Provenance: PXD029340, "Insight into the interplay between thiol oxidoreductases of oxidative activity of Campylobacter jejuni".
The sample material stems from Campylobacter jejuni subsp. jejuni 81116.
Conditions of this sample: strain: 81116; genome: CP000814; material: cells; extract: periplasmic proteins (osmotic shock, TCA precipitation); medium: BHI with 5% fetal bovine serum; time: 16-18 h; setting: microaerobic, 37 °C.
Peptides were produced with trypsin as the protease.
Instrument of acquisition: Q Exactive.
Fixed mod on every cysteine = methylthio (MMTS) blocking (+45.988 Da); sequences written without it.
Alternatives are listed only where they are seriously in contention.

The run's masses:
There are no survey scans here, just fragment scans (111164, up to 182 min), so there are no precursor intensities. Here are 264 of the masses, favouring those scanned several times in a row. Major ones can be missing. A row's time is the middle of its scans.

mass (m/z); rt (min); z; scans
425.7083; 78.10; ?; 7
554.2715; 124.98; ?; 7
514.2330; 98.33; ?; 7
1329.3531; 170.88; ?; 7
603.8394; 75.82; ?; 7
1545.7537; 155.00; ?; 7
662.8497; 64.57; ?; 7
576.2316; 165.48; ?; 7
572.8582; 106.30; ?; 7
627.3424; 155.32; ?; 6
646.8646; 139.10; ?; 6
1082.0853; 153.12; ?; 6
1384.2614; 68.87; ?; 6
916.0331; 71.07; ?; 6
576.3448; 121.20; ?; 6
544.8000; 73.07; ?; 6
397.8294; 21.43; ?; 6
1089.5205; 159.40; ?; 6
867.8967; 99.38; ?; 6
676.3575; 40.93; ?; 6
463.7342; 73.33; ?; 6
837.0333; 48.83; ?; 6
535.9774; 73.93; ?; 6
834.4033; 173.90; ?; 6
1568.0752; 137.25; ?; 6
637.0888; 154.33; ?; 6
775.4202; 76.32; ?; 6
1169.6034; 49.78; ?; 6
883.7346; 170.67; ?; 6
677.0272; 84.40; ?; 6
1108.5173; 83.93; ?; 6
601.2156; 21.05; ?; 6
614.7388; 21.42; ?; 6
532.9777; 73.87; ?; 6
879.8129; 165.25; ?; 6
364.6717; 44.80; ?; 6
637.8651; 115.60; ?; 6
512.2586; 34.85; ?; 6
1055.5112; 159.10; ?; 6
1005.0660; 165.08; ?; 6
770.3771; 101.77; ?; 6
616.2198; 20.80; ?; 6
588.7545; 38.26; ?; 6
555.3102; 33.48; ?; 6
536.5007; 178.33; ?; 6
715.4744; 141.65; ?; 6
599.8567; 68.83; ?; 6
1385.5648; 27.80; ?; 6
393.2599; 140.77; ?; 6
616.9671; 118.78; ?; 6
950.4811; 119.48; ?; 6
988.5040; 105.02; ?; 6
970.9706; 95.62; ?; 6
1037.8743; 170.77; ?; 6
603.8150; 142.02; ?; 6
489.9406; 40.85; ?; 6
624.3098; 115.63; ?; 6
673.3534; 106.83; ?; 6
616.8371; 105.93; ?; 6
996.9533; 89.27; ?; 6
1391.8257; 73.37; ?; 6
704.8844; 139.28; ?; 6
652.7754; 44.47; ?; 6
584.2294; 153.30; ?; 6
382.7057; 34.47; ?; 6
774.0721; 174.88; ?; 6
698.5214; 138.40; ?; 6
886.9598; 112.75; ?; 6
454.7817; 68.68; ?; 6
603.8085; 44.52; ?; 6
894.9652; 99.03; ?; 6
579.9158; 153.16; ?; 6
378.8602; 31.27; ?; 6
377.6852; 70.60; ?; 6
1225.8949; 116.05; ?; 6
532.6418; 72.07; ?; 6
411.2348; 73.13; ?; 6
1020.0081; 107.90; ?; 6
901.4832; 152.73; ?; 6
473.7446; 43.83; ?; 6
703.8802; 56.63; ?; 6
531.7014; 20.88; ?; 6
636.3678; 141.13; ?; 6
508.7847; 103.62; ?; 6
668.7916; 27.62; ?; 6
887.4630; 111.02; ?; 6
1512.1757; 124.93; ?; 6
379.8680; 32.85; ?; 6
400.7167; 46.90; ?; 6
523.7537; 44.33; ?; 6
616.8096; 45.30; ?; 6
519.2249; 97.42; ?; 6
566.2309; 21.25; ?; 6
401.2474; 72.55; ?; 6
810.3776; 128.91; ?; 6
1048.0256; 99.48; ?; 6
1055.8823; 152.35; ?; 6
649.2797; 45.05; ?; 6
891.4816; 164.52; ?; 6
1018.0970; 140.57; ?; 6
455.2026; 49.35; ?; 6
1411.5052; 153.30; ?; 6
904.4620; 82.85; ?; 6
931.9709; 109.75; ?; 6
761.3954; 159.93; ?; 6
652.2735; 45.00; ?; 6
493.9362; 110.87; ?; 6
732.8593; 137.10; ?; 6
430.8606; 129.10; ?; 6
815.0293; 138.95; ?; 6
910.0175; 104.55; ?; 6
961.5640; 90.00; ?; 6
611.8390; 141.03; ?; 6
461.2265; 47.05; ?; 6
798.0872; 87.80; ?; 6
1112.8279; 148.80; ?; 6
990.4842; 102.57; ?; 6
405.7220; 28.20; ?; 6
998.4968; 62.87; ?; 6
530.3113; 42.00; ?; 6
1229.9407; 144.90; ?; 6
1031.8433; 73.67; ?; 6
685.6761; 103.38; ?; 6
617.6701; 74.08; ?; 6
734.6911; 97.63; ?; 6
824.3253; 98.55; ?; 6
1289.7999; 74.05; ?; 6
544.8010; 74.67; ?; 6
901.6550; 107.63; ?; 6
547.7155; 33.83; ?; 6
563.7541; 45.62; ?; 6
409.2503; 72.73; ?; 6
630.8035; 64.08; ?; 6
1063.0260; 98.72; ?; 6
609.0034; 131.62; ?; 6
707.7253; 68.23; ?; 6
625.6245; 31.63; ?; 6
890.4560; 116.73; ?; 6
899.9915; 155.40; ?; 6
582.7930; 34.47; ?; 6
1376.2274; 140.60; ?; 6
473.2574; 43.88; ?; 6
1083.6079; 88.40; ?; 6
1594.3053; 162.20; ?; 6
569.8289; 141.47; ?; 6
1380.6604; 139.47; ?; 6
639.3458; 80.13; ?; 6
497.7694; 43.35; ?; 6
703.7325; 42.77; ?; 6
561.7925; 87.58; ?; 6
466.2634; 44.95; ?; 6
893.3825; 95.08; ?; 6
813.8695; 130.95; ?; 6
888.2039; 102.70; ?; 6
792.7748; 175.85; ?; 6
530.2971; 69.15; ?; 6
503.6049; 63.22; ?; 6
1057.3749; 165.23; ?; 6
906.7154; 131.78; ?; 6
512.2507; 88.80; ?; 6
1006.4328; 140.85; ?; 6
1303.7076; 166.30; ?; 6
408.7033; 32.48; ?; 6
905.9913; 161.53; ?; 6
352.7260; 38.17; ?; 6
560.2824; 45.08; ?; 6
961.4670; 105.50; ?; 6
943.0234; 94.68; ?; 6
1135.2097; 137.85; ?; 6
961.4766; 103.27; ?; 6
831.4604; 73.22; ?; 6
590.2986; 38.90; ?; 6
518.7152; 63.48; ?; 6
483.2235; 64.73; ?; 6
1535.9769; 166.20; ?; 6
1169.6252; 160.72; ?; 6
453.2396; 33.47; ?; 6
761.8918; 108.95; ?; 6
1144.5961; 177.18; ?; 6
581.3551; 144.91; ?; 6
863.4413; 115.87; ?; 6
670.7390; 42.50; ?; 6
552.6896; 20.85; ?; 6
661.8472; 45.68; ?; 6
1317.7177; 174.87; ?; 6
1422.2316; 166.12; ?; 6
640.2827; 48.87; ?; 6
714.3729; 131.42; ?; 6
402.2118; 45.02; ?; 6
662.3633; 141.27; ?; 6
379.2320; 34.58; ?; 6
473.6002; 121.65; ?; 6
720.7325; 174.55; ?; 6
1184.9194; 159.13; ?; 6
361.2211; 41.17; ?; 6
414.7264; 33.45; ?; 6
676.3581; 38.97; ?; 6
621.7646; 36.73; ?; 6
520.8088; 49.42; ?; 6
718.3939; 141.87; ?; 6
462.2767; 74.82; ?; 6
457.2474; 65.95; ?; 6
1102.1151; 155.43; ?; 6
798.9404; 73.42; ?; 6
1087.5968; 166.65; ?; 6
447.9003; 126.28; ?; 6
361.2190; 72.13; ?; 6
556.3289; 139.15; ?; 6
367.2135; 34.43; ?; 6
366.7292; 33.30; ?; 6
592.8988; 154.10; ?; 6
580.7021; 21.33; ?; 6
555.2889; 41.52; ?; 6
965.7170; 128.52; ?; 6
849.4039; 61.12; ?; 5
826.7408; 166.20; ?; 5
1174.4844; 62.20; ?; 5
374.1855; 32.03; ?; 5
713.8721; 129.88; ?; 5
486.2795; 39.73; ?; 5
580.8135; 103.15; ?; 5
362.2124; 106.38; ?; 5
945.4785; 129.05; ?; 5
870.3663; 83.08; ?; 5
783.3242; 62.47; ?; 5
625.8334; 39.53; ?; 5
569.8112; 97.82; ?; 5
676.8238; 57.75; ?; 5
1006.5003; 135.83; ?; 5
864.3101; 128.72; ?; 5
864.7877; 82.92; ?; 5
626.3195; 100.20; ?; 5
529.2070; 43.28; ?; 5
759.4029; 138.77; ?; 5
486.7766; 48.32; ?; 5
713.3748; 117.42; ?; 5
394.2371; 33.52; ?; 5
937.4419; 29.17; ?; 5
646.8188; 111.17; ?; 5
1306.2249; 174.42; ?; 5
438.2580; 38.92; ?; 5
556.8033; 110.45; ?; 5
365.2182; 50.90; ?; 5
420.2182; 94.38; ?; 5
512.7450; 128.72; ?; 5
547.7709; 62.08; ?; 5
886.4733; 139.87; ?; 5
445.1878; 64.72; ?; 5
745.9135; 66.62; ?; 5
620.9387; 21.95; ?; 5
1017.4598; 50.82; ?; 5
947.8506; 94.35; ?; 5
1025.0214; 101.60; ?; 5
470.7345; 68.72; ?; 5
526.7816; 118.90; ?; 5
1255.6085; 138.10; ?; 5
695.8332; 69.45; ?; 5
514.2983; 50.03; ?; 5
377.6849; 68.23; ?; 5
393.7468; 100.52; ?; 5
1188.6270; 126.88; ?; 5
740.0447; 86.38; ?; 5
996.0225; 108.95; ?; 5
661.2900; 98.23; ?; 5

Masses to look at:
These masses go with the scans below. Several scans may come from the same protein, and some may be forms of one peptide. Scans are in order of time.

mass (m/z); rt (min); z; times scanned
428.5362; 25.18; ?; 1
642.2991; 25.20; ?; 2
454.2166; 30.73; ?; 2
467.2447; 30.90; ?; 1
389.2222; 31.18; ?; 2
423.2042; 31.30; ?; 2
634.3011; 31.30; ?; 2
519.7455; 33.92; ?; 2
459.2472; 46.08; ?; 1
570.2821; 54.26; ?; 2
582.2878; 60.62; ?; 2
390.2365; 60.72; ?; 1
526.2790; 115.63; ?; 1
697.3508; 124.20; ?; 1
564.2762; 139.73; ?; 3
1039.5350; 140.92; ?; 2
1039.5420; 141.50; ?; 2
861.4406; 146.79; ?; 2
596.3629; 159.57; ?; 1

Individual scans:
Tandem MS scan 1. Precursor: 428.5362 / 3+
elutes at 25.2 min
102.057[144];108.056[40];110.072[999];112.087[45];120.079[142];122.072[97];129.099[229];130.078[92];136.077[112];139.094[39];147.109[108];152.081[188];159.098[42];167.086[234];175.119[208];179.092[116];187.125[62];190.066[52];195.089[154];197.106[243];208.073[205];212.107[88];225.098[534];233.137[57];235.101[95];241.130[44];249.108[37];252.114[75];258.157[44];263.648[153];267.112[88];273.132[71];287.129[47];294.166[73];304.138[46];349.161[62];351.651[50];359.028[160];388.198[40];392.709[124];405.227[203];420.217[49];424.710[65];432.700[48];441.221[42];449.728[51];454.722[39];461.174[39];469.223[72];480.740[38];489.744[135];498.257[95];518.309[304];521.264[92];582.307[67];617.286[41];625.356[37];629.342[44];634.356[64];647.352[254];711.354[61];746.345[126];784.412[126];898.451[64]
Peptide: SHPNHEIFM(ox)R
P(correct): 99%
Protein: Cystathionine beta-lyase (metC, A0A5T0CFP1)
Fragment annotation: imm. E = 102.057, imm. H = 110.072, imm. R-NH3 = 112.087, imm. F = 120.079, y1 = 175.119, a2 = 197.106, b2 = 225.098, y2-CH4SO = 258.157, b5++ = 287.129, b3-H2O = 304.138, internal-HPN = 349.161, b6++ = 351.651, y6-CH4SO++ = 392.709, y3-CH4SO = 405.227, y6++ = 424.710, y3 = 469.223, y4-CH4SO = 518.309, y4 = 582.307, y5-CH4SO = 647.352, y5 = 711.354, y6-CH4SO = 784.412, y7-CH4SO = 898.451

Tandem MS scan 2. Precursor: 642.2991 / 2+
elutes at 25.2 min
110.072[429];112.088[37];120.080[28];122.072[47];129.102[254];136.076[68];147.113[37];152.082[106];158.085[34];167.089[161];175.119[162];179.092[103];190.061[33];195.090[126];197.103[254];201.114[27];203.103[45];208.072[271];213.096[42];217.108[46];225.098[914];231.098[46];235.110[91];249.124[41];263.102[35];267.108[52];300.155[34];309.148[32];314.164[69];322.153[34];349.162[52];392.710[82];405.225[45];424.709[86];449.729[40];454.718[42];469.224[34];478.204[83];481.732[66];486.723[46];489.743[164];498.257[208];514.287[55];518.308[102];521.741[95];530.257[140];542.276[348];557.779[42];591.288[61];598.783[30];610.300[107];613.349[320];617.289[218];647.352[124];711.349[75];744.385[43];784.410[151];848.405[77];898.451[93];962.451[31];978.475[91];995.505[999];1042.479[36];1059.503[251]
The same neutral mass as scan 1, in a different charge state and at about the same time. Shared peaks include that scan's b2, y1, y3, y5 and y6++.
Peptide: SHPNHEIFM(ox)R
P(correct): 99%
Protein: Cystathionine beta-lyase (metC, A0A5T0CFP1)
Fragment annotation: imm. H = 110.072, imm. R-NH3 = 112.088, imm. F = 120.080, y1 = 175.119, a2 = 197.103, b2 = 225.098, b3 = 322.153, internal-HPN = 349.162, y6-CH4SO++ = 392.710, y3-CH4SO = 405.225, y6++ = 424.709, y3 = 469.224, internal-PNHE = 478.204, b8++ = 481.732, y8-CH4SO++ = 498.257, y4-CH4SO = 518.308, y8-NH3++ = 521.741, y8++ = 530.257, internal-PNHEI = 591.288, y9++ = 598.783, precursor-CH4SO++ = 610.300, y5-CH4SO = 647.352, y5 = 711.349, y6-CH4SO = 784.410, y6 = 848.405, y7-CH4SO = 898.451, b8 = 962.451, y8-CH4SO = 995.505, y8-NH3 = 1042.479, y8 = 1059.503

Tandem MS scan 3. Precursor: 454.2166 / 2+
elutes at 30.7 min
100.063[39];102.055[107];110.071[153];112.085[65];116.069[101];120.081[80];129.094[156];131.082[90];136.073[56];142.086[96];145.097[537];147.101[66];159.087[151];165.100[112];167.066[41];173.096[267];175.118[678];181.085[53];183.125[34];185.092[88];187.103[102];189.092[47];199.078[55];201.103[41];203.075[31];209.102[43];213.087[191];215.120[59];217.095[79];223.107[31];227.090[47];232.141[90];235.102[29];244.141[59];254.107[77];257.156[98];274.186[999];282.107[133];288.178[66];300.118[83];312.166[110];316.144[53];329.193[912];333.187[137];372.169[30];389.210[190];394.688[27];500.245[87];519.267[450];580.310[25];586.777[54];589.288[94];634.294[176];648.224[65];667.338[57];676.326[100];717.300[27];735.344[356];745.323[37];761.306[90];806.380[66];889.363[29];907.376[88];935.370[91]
Peptide: TATDWSAR
P(correct): 99%
Protein: Cystathionine beta-lyase (metC, A0A5T0CFP1)
Fragment annotation: imm. R-NH3 = 112.085, a2 = 145.097, y1 = 175.118, y3 = 333.187, y7-H2O++ = 394.688, y4 = 519.267, y5 = 634.294, y6 = 735.344, y7 = 806.380

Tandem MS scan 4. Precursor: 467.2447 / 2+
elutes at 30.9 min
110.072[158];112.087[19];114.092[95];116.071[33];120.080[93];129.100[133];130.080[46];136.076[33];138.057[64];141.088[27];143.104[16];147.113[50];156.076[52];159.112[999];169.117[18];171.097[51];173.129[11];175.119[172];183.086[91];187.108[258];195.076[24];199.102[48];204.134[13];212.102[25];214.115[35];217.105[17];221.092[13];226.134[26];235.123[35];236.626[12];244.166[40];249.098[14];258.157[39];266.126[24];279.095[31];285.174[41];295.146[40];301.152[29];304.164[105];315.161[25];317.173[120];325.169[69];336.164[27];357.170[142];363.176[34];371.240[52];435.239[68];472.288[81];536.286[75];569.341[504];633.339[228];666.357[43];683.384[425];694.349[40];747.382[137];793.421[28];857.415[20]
Peptide: SVNPTLM(ox)R
P(correct): 99%
Protein: Cystathionine beta-lyase (metC, A0A5T0CFP1)
Fragment annotation: imm. R-NH3 = 112.087, a2 = 159.112, y1 = 175.119, b2 = 187.108, internal-NP = 212.102, y2-CH4SO = 258.157, y5-CH4SO++ = 285.174, b3 = 301.152, y5++ = 317.173, y3-CH4SO = 371.240, y3 = 435.239, y4-CH4SO = 472.288, y4 = 536.286, y5-CH4SO = 569.341, y5 = 633.339, y6-CH4SO = 683.384, y6 = 747.382

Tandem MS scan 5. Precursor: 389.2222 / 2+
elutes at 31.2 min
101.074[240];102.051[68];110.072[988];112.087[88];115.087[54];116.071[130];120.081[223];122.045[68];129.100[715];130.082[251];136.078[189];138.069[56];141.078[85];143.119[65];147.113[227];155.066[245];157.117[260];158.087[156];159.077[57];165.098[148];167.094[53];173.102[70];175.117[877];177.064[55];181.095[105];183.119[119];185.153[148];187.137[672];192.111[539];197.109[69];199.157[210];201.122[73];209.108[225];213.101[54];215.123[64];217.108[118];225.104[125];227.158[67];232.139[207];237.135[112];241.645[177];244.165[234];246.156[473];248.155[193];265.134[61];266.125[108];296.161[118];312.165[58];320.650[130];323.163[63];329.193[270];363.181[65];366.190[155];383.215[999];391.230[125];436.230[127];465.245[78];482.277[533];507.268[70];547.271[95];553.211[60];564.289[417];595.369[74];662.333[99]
Peptide: (pyro)-QALVHAR
P(correct): 75%
Protein: Delta-aminolevulinic acid dehydratase (hemB, A0A5Y8XHX1), if the peptide is right
Fragment annotation: imm. H = 110.072, imm. R-NH3 = 112.087, y1 = 175.117, y4++ = 241.645, y2 = 246.156, b3 = 296.161, y3-NH3 = 366.190, y3 = 383.215, y4 = 482.277, y5 = 595.369

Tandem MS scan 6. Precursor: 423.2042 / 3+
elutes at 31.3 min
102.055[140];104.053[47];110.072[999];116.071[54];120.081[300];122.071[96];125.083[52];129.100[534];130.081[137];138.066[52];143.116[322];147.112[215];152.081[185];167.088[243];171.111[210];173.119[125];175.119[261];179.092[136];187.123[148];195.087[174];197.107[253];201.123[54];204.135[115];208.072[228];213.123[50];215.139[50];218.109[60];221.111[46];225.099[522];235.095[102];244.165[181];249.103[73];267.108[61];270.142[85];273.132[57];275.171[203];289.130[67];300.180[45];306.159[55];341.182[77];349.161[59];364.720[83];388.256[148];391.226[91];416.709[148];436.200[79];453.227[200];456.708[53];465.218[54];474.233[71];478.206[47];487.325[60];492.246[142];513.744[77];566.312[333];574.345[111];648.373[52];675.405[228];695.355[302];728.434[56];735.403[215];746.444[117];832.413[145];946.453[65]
Relative to scan 2, the neutral mass is about 15.99 Da lighter. Recurring here: that scan's b2 and y1. Shifted by that mass, divided by the ion's charge: that scan's y3 to 453.227, y5 to 695.355, y6 to 832.413, y6++ to 416.709.
Peptide: SHPNHEIFMR
P(correct): 99%
Protein: Cystathionine beta-lyase (metC, A0A5T0CFP1)
Fragment annotation: imm. E = 102.055, imm. M = 104.053, imm. H = 110.072, imm. F = 120.081, y1 = 175.119, b2 = 225.099, y2-NH3 = 289.130, y2 = 306.159, internal-HPN = 349.161, y6++ = 416.709, y3 = 453.227, y7-NH3++ = 465.218, internal-PNHE = 478.206, y8-NH3++ = 513.744, y4 = 566.312, y5 = 695.355, y6 = 832.413, y7 = 946.453

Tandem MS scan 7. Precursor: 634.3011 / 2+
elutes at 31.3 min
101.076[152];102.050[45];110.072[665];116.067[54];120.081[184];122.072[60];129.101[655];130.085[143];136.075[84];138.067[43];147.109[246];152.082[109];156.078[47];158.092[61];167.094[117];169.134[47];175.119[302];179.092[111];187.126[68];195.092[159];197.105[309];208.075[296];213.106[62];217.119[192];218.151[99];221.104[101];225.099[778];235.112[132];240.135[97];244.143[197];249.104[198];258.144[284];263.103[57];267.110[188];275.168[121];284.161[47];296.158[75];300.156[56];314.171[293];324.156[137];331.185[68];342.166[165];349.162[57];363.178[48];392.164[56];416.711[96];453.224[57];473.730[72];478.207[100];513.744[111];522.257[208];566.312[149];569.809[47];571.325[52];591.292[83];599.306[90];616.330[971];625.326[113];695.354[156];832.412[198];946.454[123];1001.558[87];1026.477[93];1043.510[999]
The same neutral mass as scan 6, in a different charge state and at about the same time. The peaks in common include scan 6's b2, y1, y3, y4, y5, y6, y6++ and y7.
Peptide: SHPNHEIFMR
P(correct): 99%
Protein: Cystathionine beta-lyase (metC, A0A5T0CFP1)
Fragment annotation: imm. H = 110.072, imm. F = 120.081, y1-NH3 = 158.092, y1 = 175.119, a2 = 197.105, b2 = 225.099, internal-HE = 267.110, internal-HPN = 349.162, y6++ = 416.711, y3 = 453.224, y7++ = 473.730, internal-PNHE = 478.207, y8-NH3++ = 513.744, y8++ = 522.257, y4 = 566.312, internal-PNHEI = 591.292, y5 = 695.354, y6 = 832.412, y7 = 946.454, y8-NH3 = 1026.477, y8 = 1043.510

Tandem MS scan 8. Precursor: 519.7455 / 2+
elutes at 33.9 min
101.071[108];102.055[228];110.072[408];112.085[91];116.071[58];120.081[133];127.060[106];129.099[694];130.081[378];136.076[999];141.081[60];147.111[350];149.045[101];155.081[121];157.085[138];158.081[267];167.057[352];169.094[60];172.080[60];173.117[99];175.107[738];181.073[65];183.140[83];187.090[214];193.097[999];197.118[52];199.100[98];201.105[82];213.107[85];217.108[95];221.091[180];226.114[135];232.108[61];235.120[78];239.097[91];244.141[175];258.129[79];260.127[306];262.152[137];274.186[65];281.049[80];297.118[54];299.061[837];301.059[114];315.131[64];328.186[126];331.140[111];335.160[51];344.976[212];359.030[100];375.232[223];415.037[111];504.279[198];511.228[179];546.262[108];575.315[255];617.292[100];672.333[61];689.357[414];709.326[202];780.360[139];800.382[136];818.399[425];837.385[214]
Peptide: GYENAEISR
P(correct): 99%
Protein: Oligoendopeptidase F (E7M96_00855, A0A5T1DUG0)
Fragment annotation: imm. E = 102.055, imm. Y = 136.076, a2 = 193.097, b2 = 221.091, y2-H2O = 244.141, y2 = 262.152, internal-ENA-H2O = 297.118, internal-ENA = 315.131, y3 = 375.232, y4 = 504.279, precursor-NH3++ = 511.228, y5 = 575.315, y6-NH3 = 672.333, y6 = 689.357, y7-H2O = 800.382, y7 = 818.399

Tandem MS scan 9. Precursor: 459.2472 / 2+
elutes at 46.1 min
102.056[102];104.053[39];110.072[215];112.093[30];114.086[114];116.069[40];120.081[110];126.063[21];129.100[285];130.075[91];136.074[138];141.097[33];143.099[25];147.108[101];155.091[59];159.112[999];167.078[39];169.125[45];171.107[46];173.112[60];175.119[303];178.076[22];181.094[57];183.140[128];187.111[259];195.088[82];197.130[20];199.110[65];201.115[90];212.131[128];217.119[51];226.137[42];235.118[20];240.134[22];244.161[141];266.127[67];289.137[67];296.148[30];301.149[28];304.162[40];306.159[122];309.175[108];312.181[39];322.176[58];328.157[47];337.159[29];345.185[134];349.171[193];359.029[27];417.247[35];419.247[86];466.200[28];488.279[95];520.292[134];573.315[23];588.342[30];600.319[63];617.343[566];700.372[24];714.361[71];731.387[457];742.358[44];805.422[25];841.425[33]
Against scan 4, this peptide measures about 16.00 Da lighter. Shared peaks include that scan's b3 and y1. Shifted by that mass, divided by the ion's charge: scan 4's y3 to 419.247, y4 to 520.292, y5 to 617.343, y5++ to 309.175, y6 to 731.387.
Peptide: SVNPTLMR
P(correct): 99%
Protein: Cystathionine beta-lyase (metC, A0A5T0CFP1)
Fragment annotation: imm. M = 104.053, a2 = 159.112, y1 = 175.119, internal-PT = 199.110, b3 = 301.149, y2 = 306.159, y5++ = 309.175, y3 = 419.247, y4 = 520.292, y5-NH3 = 600.319, y5 = 617.343, y6-NH3 = 714.361, y6 = 731.387

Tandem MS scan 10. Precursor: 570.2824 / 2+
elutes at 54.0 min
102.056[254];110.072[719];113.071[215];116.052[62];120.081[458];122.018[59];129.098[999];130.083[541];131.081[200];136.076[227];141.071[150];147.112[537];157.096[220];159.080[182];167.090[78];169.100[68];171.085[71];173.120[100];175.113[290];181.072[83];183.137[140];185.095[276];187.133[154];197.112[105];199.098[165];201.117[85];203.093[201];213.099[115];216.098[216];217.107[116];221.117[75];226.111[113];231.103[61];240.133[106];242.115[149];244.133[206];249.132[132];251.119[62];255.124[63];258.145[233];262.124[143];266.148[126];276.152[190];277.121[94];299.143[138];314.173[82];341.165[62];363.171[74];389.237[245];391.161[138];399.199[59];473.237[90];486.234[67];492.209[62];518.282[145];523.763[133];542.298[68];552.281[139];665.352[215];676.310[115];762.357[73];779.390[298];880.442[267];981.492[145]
Peptide: GTTTNFELEK
P(correct): 99%
Protein: Cystathionine beta-lyase (metC, A0A5T0CFP1)
Fragment annotation: imm. E = 102.056, imm. F = 120.081, a2 = 131.081, y1 = 147.112, b3-H2O = 242.115, y2-H2O = 258.145, y2 = 276.152, y3 = 389.237, internal-NFE = 391.161, internal-TNFE = 492.209, y4 = 518.282, y5 = 665.352, y6-NH3 = 762.357, y6 = 779.390, y7 = 880.442, y8 = 981.492

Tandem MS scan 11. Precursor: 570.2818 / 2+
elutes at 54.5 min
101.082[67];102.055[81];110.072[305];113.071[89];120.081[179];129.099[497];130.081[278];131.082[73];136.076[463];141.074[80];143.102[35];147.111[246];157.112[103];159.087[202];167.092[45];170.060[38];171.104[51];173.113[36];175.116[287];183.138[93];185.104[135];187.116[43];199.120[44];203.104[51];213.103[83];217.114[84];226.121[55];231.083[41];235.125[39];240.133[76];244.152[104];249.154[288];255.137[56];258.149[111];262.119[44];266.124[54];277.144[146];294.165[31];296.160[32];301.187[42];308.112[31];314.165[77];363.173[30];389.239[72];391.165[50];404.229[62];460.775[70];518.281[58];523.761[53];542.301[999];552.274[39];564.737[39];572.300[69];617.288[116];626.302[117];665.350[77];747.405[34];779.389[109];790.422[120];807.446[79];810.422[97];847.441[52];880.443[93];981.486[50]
The same precursor as scan 10. The peaks in common include that scan's y1, y3, y4, y5, y6, y7 and y8.
Peptide: GTTTNFELEK
P(correct): 90%
Protein: Cystathionine beta-lyase (metC, A0A5T0CFP1)
Fragment annotation: imm. E = 102.055, imm. F = 120.081, a2 = 131.082, y1 = 147.111, y3 = 389.239, y4 = 518.281, y5 = 665.350, y6 = 779.389, y7 = 880.443, y8 = 981.486

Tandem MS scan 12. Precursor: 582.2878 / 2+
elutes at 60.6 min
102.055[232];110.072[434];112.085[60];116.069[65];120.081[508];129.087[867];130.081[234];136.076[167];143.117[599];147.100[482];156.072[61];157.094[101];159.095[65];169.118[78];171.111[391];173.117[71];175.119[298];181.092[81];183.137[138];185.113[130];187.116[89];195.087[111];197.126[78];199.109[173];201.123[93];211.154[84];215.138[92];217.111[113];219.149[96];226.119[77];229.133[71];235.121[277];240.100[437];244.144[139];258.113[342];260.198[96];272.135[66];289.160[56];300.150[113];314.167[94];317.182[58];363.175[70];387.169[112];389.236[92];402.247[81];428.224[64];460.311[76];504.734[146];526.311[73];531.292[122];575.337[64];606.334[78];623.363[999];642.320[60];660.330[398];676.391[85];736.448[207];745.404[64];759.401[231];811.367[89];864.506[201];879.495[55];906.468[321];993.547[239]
Peptide: EQFVEEINR
P(correct): 99%
Protein: Uncharacterized protein (CHQ01_08305, A0A5Y9JBL8)
Fragment annotation: a1 = 102.055, imm. F = 120.081, y1 = 175.119, b2-H2O = 240.100, b2 = 258.113, y2-NH3 = 272.135, y2 = 289.160, b3-H2O = 387.169, y3 = 402.247, y4 = 531.292, y5-H2O = 642.320, y5 = 660.330, y6 = 759.401, y7 = 906.468

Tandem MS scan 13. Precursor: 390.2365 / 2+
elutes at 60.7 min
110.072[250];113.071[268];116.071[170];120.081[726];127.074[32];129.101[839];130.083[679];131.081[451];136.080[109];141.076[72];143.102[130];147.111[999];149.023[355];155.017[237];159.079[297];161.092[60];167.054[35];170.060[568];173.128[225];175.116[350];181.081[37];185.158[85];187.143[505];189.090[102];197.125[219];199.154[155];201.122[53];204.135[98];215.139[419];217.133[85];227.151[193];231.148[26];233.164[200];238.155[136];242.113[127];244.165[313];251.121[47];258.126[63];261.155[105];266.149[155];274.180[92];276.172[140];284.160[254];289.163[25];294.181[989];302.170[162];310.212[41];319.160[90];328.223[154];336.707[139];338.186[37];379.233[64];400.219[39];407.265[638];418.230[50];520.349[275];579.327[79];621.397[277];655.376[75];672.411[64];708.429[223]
Peptide: ASTILFK
P(correct): 99%
Protein: Cystathionine beta-lyase (metC, A0A5T0CFP1)
Fragment annotation: imm. F = 120.081, y1-H2O = 129.101, a2 = 131.081, y1 = 147.111, b2 = 159.079, b3-H2O = 242.113, y2-H2O = 276.172, internal-STI-H2O = 284.160, y2 = 294.181, internal-STI = 302.170, internal-TIL-H2O = 310.212, internal-TIL = 328.223, y3 = 407.265, y4 = 520.349, y5 = 621.397, y6 = 708.429

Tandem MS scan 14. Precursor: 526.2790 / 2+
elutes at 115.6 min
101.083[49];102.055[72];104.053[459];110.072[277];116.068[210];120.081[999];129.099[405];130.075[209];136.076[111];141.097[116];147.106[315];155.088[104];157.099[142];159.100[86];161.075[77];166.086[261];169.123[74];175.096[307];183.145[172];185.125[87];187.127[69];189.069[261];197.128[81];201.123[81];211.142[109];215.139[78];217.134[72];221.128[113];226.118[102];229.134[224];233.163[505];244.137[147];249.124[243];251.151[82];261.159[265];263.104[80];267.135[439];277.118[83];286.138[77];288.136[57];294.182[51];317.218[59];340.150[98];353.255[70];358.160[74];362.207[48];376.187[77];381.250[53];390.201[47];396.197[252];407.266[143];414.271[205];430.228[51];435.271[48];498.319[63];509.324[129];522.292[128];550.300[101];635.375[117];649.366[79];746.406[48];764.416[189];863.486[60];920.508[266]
Peptide: MGVEIDFLK
P(correct): 99%
Protein: Cystathionine beta-lyase (metC, A0A5T0CFP1)
Fragment annotation: imm. E = 102.055, imm. M = 104.053, imm. F = 120.081, a2 = 161.075, b2 = 189.069, internal-GVE = 286.138, b3 = 288.136, internal-EID-H2O = 340.150, internal-EID = 358.160, internal-IDF = 376.187, y3 = 407.266, y4 = 522.292, y5 = 635.375, y6-H2O = 746.406, y6 = 764.416, y7 = 863.486, y8 = 920.508

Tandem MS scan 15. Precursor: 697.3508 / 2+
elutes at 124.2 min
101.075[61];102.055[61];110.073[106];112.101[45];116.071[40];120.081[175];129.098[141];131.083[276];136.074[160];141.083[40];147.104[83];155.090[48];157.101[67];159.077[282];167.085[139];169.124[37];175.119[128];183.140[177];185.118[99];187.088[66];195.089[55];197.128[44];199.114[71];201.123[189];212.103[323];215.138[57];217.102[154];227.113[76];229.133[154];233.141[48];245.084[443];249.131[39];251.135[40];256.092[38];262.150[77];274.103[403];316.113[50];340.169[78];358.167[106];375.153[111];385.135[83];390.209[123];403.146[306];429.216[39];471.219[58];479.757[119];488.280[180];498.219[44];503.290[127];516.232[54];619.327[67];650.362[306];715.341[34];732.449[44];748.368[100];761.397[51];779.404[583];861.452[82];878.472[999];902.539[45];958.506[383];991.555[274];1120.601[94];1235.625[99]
Peptide: SADEIVEFLQSR
P(correct): 99%
Protein: Cystathionine beta-lyase (metC, A0A5T0CFP1)
Fragment annotation: imm. E = 102.055, imm. F = 120.081, a2 = 131.083, b2 = 159.077, y1 = 175.119, b3-H2O = 256.092, y2 = 262.150, b3 = 274.103, internal-ADE = 316.113, a4 = 375.153, b4-H2O = 385.135, y3 = 390.209, b4 = 403.146, b5-H2O = 498.219, y4 = 503.290, b5 = 516.232, y5 = 650.362, y6-H2O = 761.397, y6 = 779.404, y7-NH3 = 861.452, y7 = 878.472, y8 = 991.555, y9 = 1120.601, y10 = 1235.625

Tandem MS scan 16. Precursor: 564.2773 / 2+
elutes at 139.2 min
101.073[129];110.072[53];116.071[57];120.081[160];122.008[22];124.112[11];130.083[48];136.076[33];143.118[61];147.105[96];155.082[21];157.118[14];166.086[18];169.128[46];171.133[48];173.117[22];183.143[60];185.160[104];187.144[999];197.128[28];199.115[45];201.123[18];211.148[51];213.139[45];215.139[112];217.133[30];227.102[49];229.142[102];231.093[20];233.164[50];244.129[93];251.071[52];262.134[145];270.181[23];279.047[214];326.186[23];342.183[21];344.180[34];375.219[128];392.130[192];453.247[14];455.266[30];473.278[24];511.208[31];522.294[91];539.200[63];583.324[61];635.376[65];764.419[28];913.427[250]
Peptide: TICELFLDK
P(correct): 99%
Protein: Cystathionine beta-lyase (metC, A0A5T0CFP1)
Fragment annotation: imm. F = 120.081, a2 = 187.144, b2-H2O = 197.128, b2 = 215.139, y2-H2O = 244.129, internal-CE = 279.047, y3 = 375.219, internal-ICE = 392.130, y4 = 522.294, internal-CELF = 539.200, y5 = 635.376, y6 = 764.419, y7 = 913.427

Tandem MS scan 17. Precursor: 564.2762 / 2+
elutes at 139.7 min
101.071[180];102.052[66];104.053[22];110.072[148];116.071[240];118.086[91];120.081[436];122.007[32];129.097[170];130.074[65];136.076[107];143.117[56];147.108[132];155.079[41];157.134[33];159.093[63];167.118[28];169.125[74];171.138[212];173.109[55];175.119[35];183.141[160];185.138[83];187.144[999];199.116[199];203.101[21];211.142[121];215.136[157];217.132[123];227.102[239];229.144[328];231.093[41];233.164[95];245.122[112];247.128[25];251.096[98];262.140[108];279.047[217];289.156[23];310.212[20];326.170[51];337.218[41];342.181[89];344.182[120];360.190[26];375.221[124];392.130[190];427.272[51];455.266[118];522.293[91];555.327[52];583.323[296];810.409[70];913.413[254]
The same precursor as scan 16. Recurring here: that scan's b2, y3, y4 and y7.
Peptide: TICELFLDK
P(correct): 90%
Protein: Cystathionine beta-lyase (metC, A0A5T0CFP1)
Fragment annotation: imm. F = 120.081, a2 = 187.144, b2 = 215.136, y2 = 262.140, y3 = 375.221, internal-ICE = 392.130, y4 = 522.293, y7 = 913.413

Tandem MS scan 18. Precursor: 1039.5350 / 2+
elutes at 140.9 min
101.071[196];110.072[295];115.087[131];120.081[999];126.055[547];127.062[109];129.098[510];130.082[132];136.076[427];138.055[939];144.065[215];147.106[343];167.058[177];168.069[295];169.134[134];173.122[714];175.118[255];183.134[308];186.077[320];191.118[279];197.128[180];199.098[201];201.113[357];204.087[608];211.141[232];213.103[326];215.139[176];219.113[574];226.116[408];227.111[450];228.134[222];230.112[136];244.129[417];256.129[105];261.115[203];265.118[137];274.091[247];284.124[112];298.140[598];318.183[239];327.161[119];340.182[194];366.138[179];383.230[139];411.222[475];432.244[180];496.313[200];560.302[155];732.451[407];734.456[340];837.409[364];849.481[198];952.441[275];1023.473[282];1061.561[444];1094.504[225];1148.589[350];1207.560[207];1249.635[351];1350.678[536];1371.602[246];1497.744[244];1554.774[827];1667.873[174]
Peptide: LPEALGFTTSPDDAYLVLR
P(correct): 90%
Protein: Cystathionine beta-lyase (metC, A0A5T0CFP1)
Fragment annotation: imm. F = 120.081, imm. Y = 136.076, y1 = 175.118, b2 = 211.141, internal-PEA = 298.140, internal-LGF = 318.183, b3 = 340.182, a4 = 383.230, b4 = 411.222, y6 = 734.456, y7 = 849.481, y9 = 1061.561, y10 = 1148.589, y11 = 1249.635, y12 = 1350.678, y13 = 1497.744, y14 = 1554.774, y15 = 1667.873

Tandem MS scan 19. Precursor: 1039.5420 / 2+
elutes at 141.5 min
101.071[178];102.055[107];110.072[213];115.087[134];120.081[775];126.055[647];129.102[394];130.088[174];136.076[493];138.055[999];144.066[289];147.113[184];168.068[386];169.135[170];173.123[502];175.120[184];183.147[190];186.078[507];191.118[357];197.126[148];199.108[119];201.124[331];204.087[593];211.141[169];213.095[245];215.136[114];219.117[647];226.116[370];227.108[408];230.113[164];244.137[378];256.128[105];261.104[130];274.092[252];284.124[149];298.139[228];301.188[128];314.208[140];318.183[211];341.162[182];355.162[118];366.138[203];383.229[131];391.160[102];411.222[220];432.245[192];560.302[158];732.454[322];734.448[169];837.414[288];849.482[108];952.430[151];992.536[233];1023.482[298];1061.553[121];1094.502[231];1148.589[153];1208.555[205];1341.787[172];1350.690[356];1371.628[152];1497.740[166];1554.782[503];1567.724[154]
Same precursor as scan 18. Shared peaks include that scan's y1, y6, y7, y9, y10, y12, y13 and y14.
Peptide: LPEALGFTTSPDDAYLVLR
P(correct): 99%
Protein: Cystathionine beta-lyase (metC, A0A5T0CFP1)
Fragment annotation: imm. E = 102.055, imm. F = 120.081, imm. Y = 136.076, y1 = 175.120, a2 = 183.147, b2 = 211.141, internal-PEA = 298.139, a4 = 383.229, b4 = 411.222, y6 = 734.448, y7 = 849.482, y9 = 1061.553, y10 = 1148.589, y12 = 1350.690, y13 = 1497.740, y14 = 1554.782

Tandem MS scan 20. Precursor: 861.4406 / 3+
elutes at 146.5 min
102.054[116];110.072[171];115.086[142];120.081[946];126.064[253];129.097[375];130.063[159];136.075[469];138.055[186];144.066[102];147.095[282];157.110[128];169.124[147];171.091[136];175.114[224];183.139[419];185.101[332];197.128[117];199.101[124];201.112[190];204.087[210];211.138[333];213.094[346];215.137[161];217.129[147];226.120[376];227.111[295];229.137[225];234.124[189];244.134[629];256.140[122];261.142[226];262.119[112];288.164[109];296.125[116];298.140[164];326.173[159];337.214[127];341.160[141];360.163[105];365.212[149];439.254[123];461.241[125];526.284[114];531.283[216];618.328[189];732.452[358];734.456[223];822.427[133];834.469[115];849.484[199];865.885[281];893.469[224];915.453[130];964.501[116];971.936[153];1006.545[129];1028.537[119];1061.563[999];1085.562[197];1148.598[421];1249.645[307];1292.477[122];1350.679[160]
Against scan 19, this peptide measures about 504.23 Da heavier. The peaks in common include scan 19's y6, y7, y9, y10 and y12. Moved by the same mass: scan 19's b4 to 915.453 (b8 here).
Peptide: NFDKLPEALGFTTSPDDAYLVLR
P(correct): 99%
Protein: Cystathionine beta-lyase (metC, A0A5T0CFP1)
Fragment annotation: imm. E = 102.054, imm. F = 120.081, imm. Y = 136.075, y1-H2O = 157.110, a2 = 234.124, b2 = 262.119, internal-PEA = 298.140, y9++ = 531.283, b5 = 618.328, y6 = 734.456, y7 = 849.484, b8 = 915.453, y8 = 964.501, b9 = 1028.537, y9 = 1061.563, b10 = 1085.562, y10 = 1148.598, y11 = 1249.645, y12 = 1350.679

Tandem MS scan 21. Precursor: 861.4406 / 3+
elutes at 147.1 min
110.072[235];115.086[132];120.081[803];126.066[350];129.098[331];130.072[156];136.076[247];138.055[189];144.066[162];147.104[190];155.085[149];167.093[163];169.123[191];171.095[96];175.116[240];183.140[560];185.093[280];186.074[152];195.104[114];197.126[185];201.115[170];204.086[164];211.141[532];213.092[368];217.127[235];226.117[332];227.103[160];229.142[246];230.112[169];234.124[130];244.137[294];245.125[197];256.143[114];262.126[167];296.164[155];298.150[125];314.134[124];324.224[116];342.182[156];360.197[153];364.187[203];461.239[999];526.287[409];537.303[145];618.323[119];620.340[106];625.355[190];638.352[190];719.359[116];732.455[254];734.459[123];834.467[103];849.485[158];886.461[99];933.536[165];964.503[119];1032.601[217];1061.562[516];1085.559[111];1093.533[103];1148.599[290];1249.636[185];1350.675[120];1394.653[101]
Same precursor as scan 20. Shared peaks include scan 20's b10, y6, y7, y8, y9, y10, y11 and y12.
Peptide: NFDKLPEALGFTTSPDDAYLVLR
P(correct): 90%
Protein: Cystathionine beta-lyase (metC, A0A5T0CFP1)
Fragment annotation: imm. F = 120.081, imm. Y = 136.076, y1 = 175.116, a2 = 234.124, b5 = 618.323, y6 = 734.459, y7 = 849.485, y8 = 964.503, y9 = 1061.562, b10 = 1085.559, y10 = 1148.599, y11 = 1249.636, y12 = 1350.675

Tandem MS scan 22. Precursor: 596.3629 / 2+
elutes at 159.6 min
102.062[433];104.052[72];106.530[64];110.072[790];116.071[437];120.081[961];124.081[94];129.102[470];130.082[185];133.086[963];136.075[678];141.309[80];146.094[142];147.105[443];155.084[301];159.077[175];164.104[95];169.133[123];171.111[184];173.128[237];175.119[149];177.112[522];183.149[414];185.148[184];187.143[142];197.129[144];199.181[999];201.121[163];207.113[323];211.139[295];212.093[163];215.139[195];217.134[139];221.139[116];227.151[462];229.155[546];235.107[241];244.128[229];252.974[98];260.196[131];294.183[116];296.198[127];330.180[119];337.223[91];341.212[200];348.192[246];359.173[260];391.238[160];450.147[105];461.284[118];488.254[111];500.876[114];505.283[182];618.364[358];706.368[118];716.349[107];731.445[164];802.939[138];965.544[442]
Peptide: LLSFIINMIK
P(correct): 99%
Protein: Oligoendopeptidase F (E7M96_00855, A0A5T1DUG0)
Fragment annotation: imm. M = 104.052, imm. F = 120.081, y1-H2O = 129.102, a2 = 199.181, y2 = 260.196, b3-H2O = 296.198, internal-LSF-H2O = 330.180, internal-LSF = 348.192, internal-INM = 359.173, y3 = 391.238, b4 = 461.284, y4-NH3 = 488.254, y4 = 505.283, y5 = 618.364, y6 = 731.445, y8 = 965.544

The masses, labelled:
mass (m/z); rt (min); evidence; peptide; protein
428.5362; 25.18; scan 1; SHPNHEIFM(ox)R; metC
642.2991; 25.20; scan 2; SHPNHEIFM(ox)R; metC
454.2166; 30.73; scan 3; TATDWSAR; metC
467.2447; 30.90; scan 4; SVNPTLM(ox)R; metC
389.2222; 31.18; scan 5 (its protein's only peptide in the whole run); (pyro)-QALVHAR (uncertain); hemB, if the peptide is right (rests on one peptide)
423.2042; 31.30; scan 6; SHPNHEIFMR; metC
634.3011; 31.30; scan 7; SHPNHEIFMR; metC
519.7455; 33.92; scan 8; GYENAEISR; Oligoendopeptidase F (A0A5T1DUG0)
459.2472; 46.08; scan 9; SVNPTLMR; metC
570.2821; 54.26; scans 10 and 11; GTTTNFELEK; metC
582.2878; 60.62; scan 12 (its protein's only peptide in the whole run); EQFVEEINR; Uncharacterized protein (A0A5Y9JBL8) (rests on one peptide)
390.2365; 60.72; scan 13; ASTILFK; metC
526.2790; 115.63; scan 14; MGVEIDFLK; metC
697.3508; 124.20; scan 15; SADEIVEFLQSR; metC
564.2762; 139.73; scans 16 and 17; TICELFLDK; metC
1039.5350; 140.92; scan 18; LPEALGFTTSPDDAYLVLR; metC
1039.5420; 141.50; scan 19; LPEALGFTTSPDDAYLVLR; metC
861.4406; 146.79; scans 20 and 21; NFDKLPEALGFTTSPDDAYLVLR; metC
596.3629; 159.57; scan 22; LLSFIINMIK; Oligoendopeptidase F (A0A5T1DUG0)

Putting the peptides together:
- Scans 1, 2, 3, 4, 6, 7, 9, 10, 11, 13, 14, 15, 16, 17, 18, 19, 20 and 21: 10 peptides of Cystathionine beta-lyase (metC, A0A5T0CFP1). These scans cover residues 21-35, 59-68, 115-132, 228-250, 265-276, 289-298 and 351-358 of its 387 residues.
- Scans 8 and 22: 2 peptides of Oligoendopeptidase F (E7M96_00855, A0A5T1DUG0). These scans cover residues 208-217 and 228-236 of its 573 residues.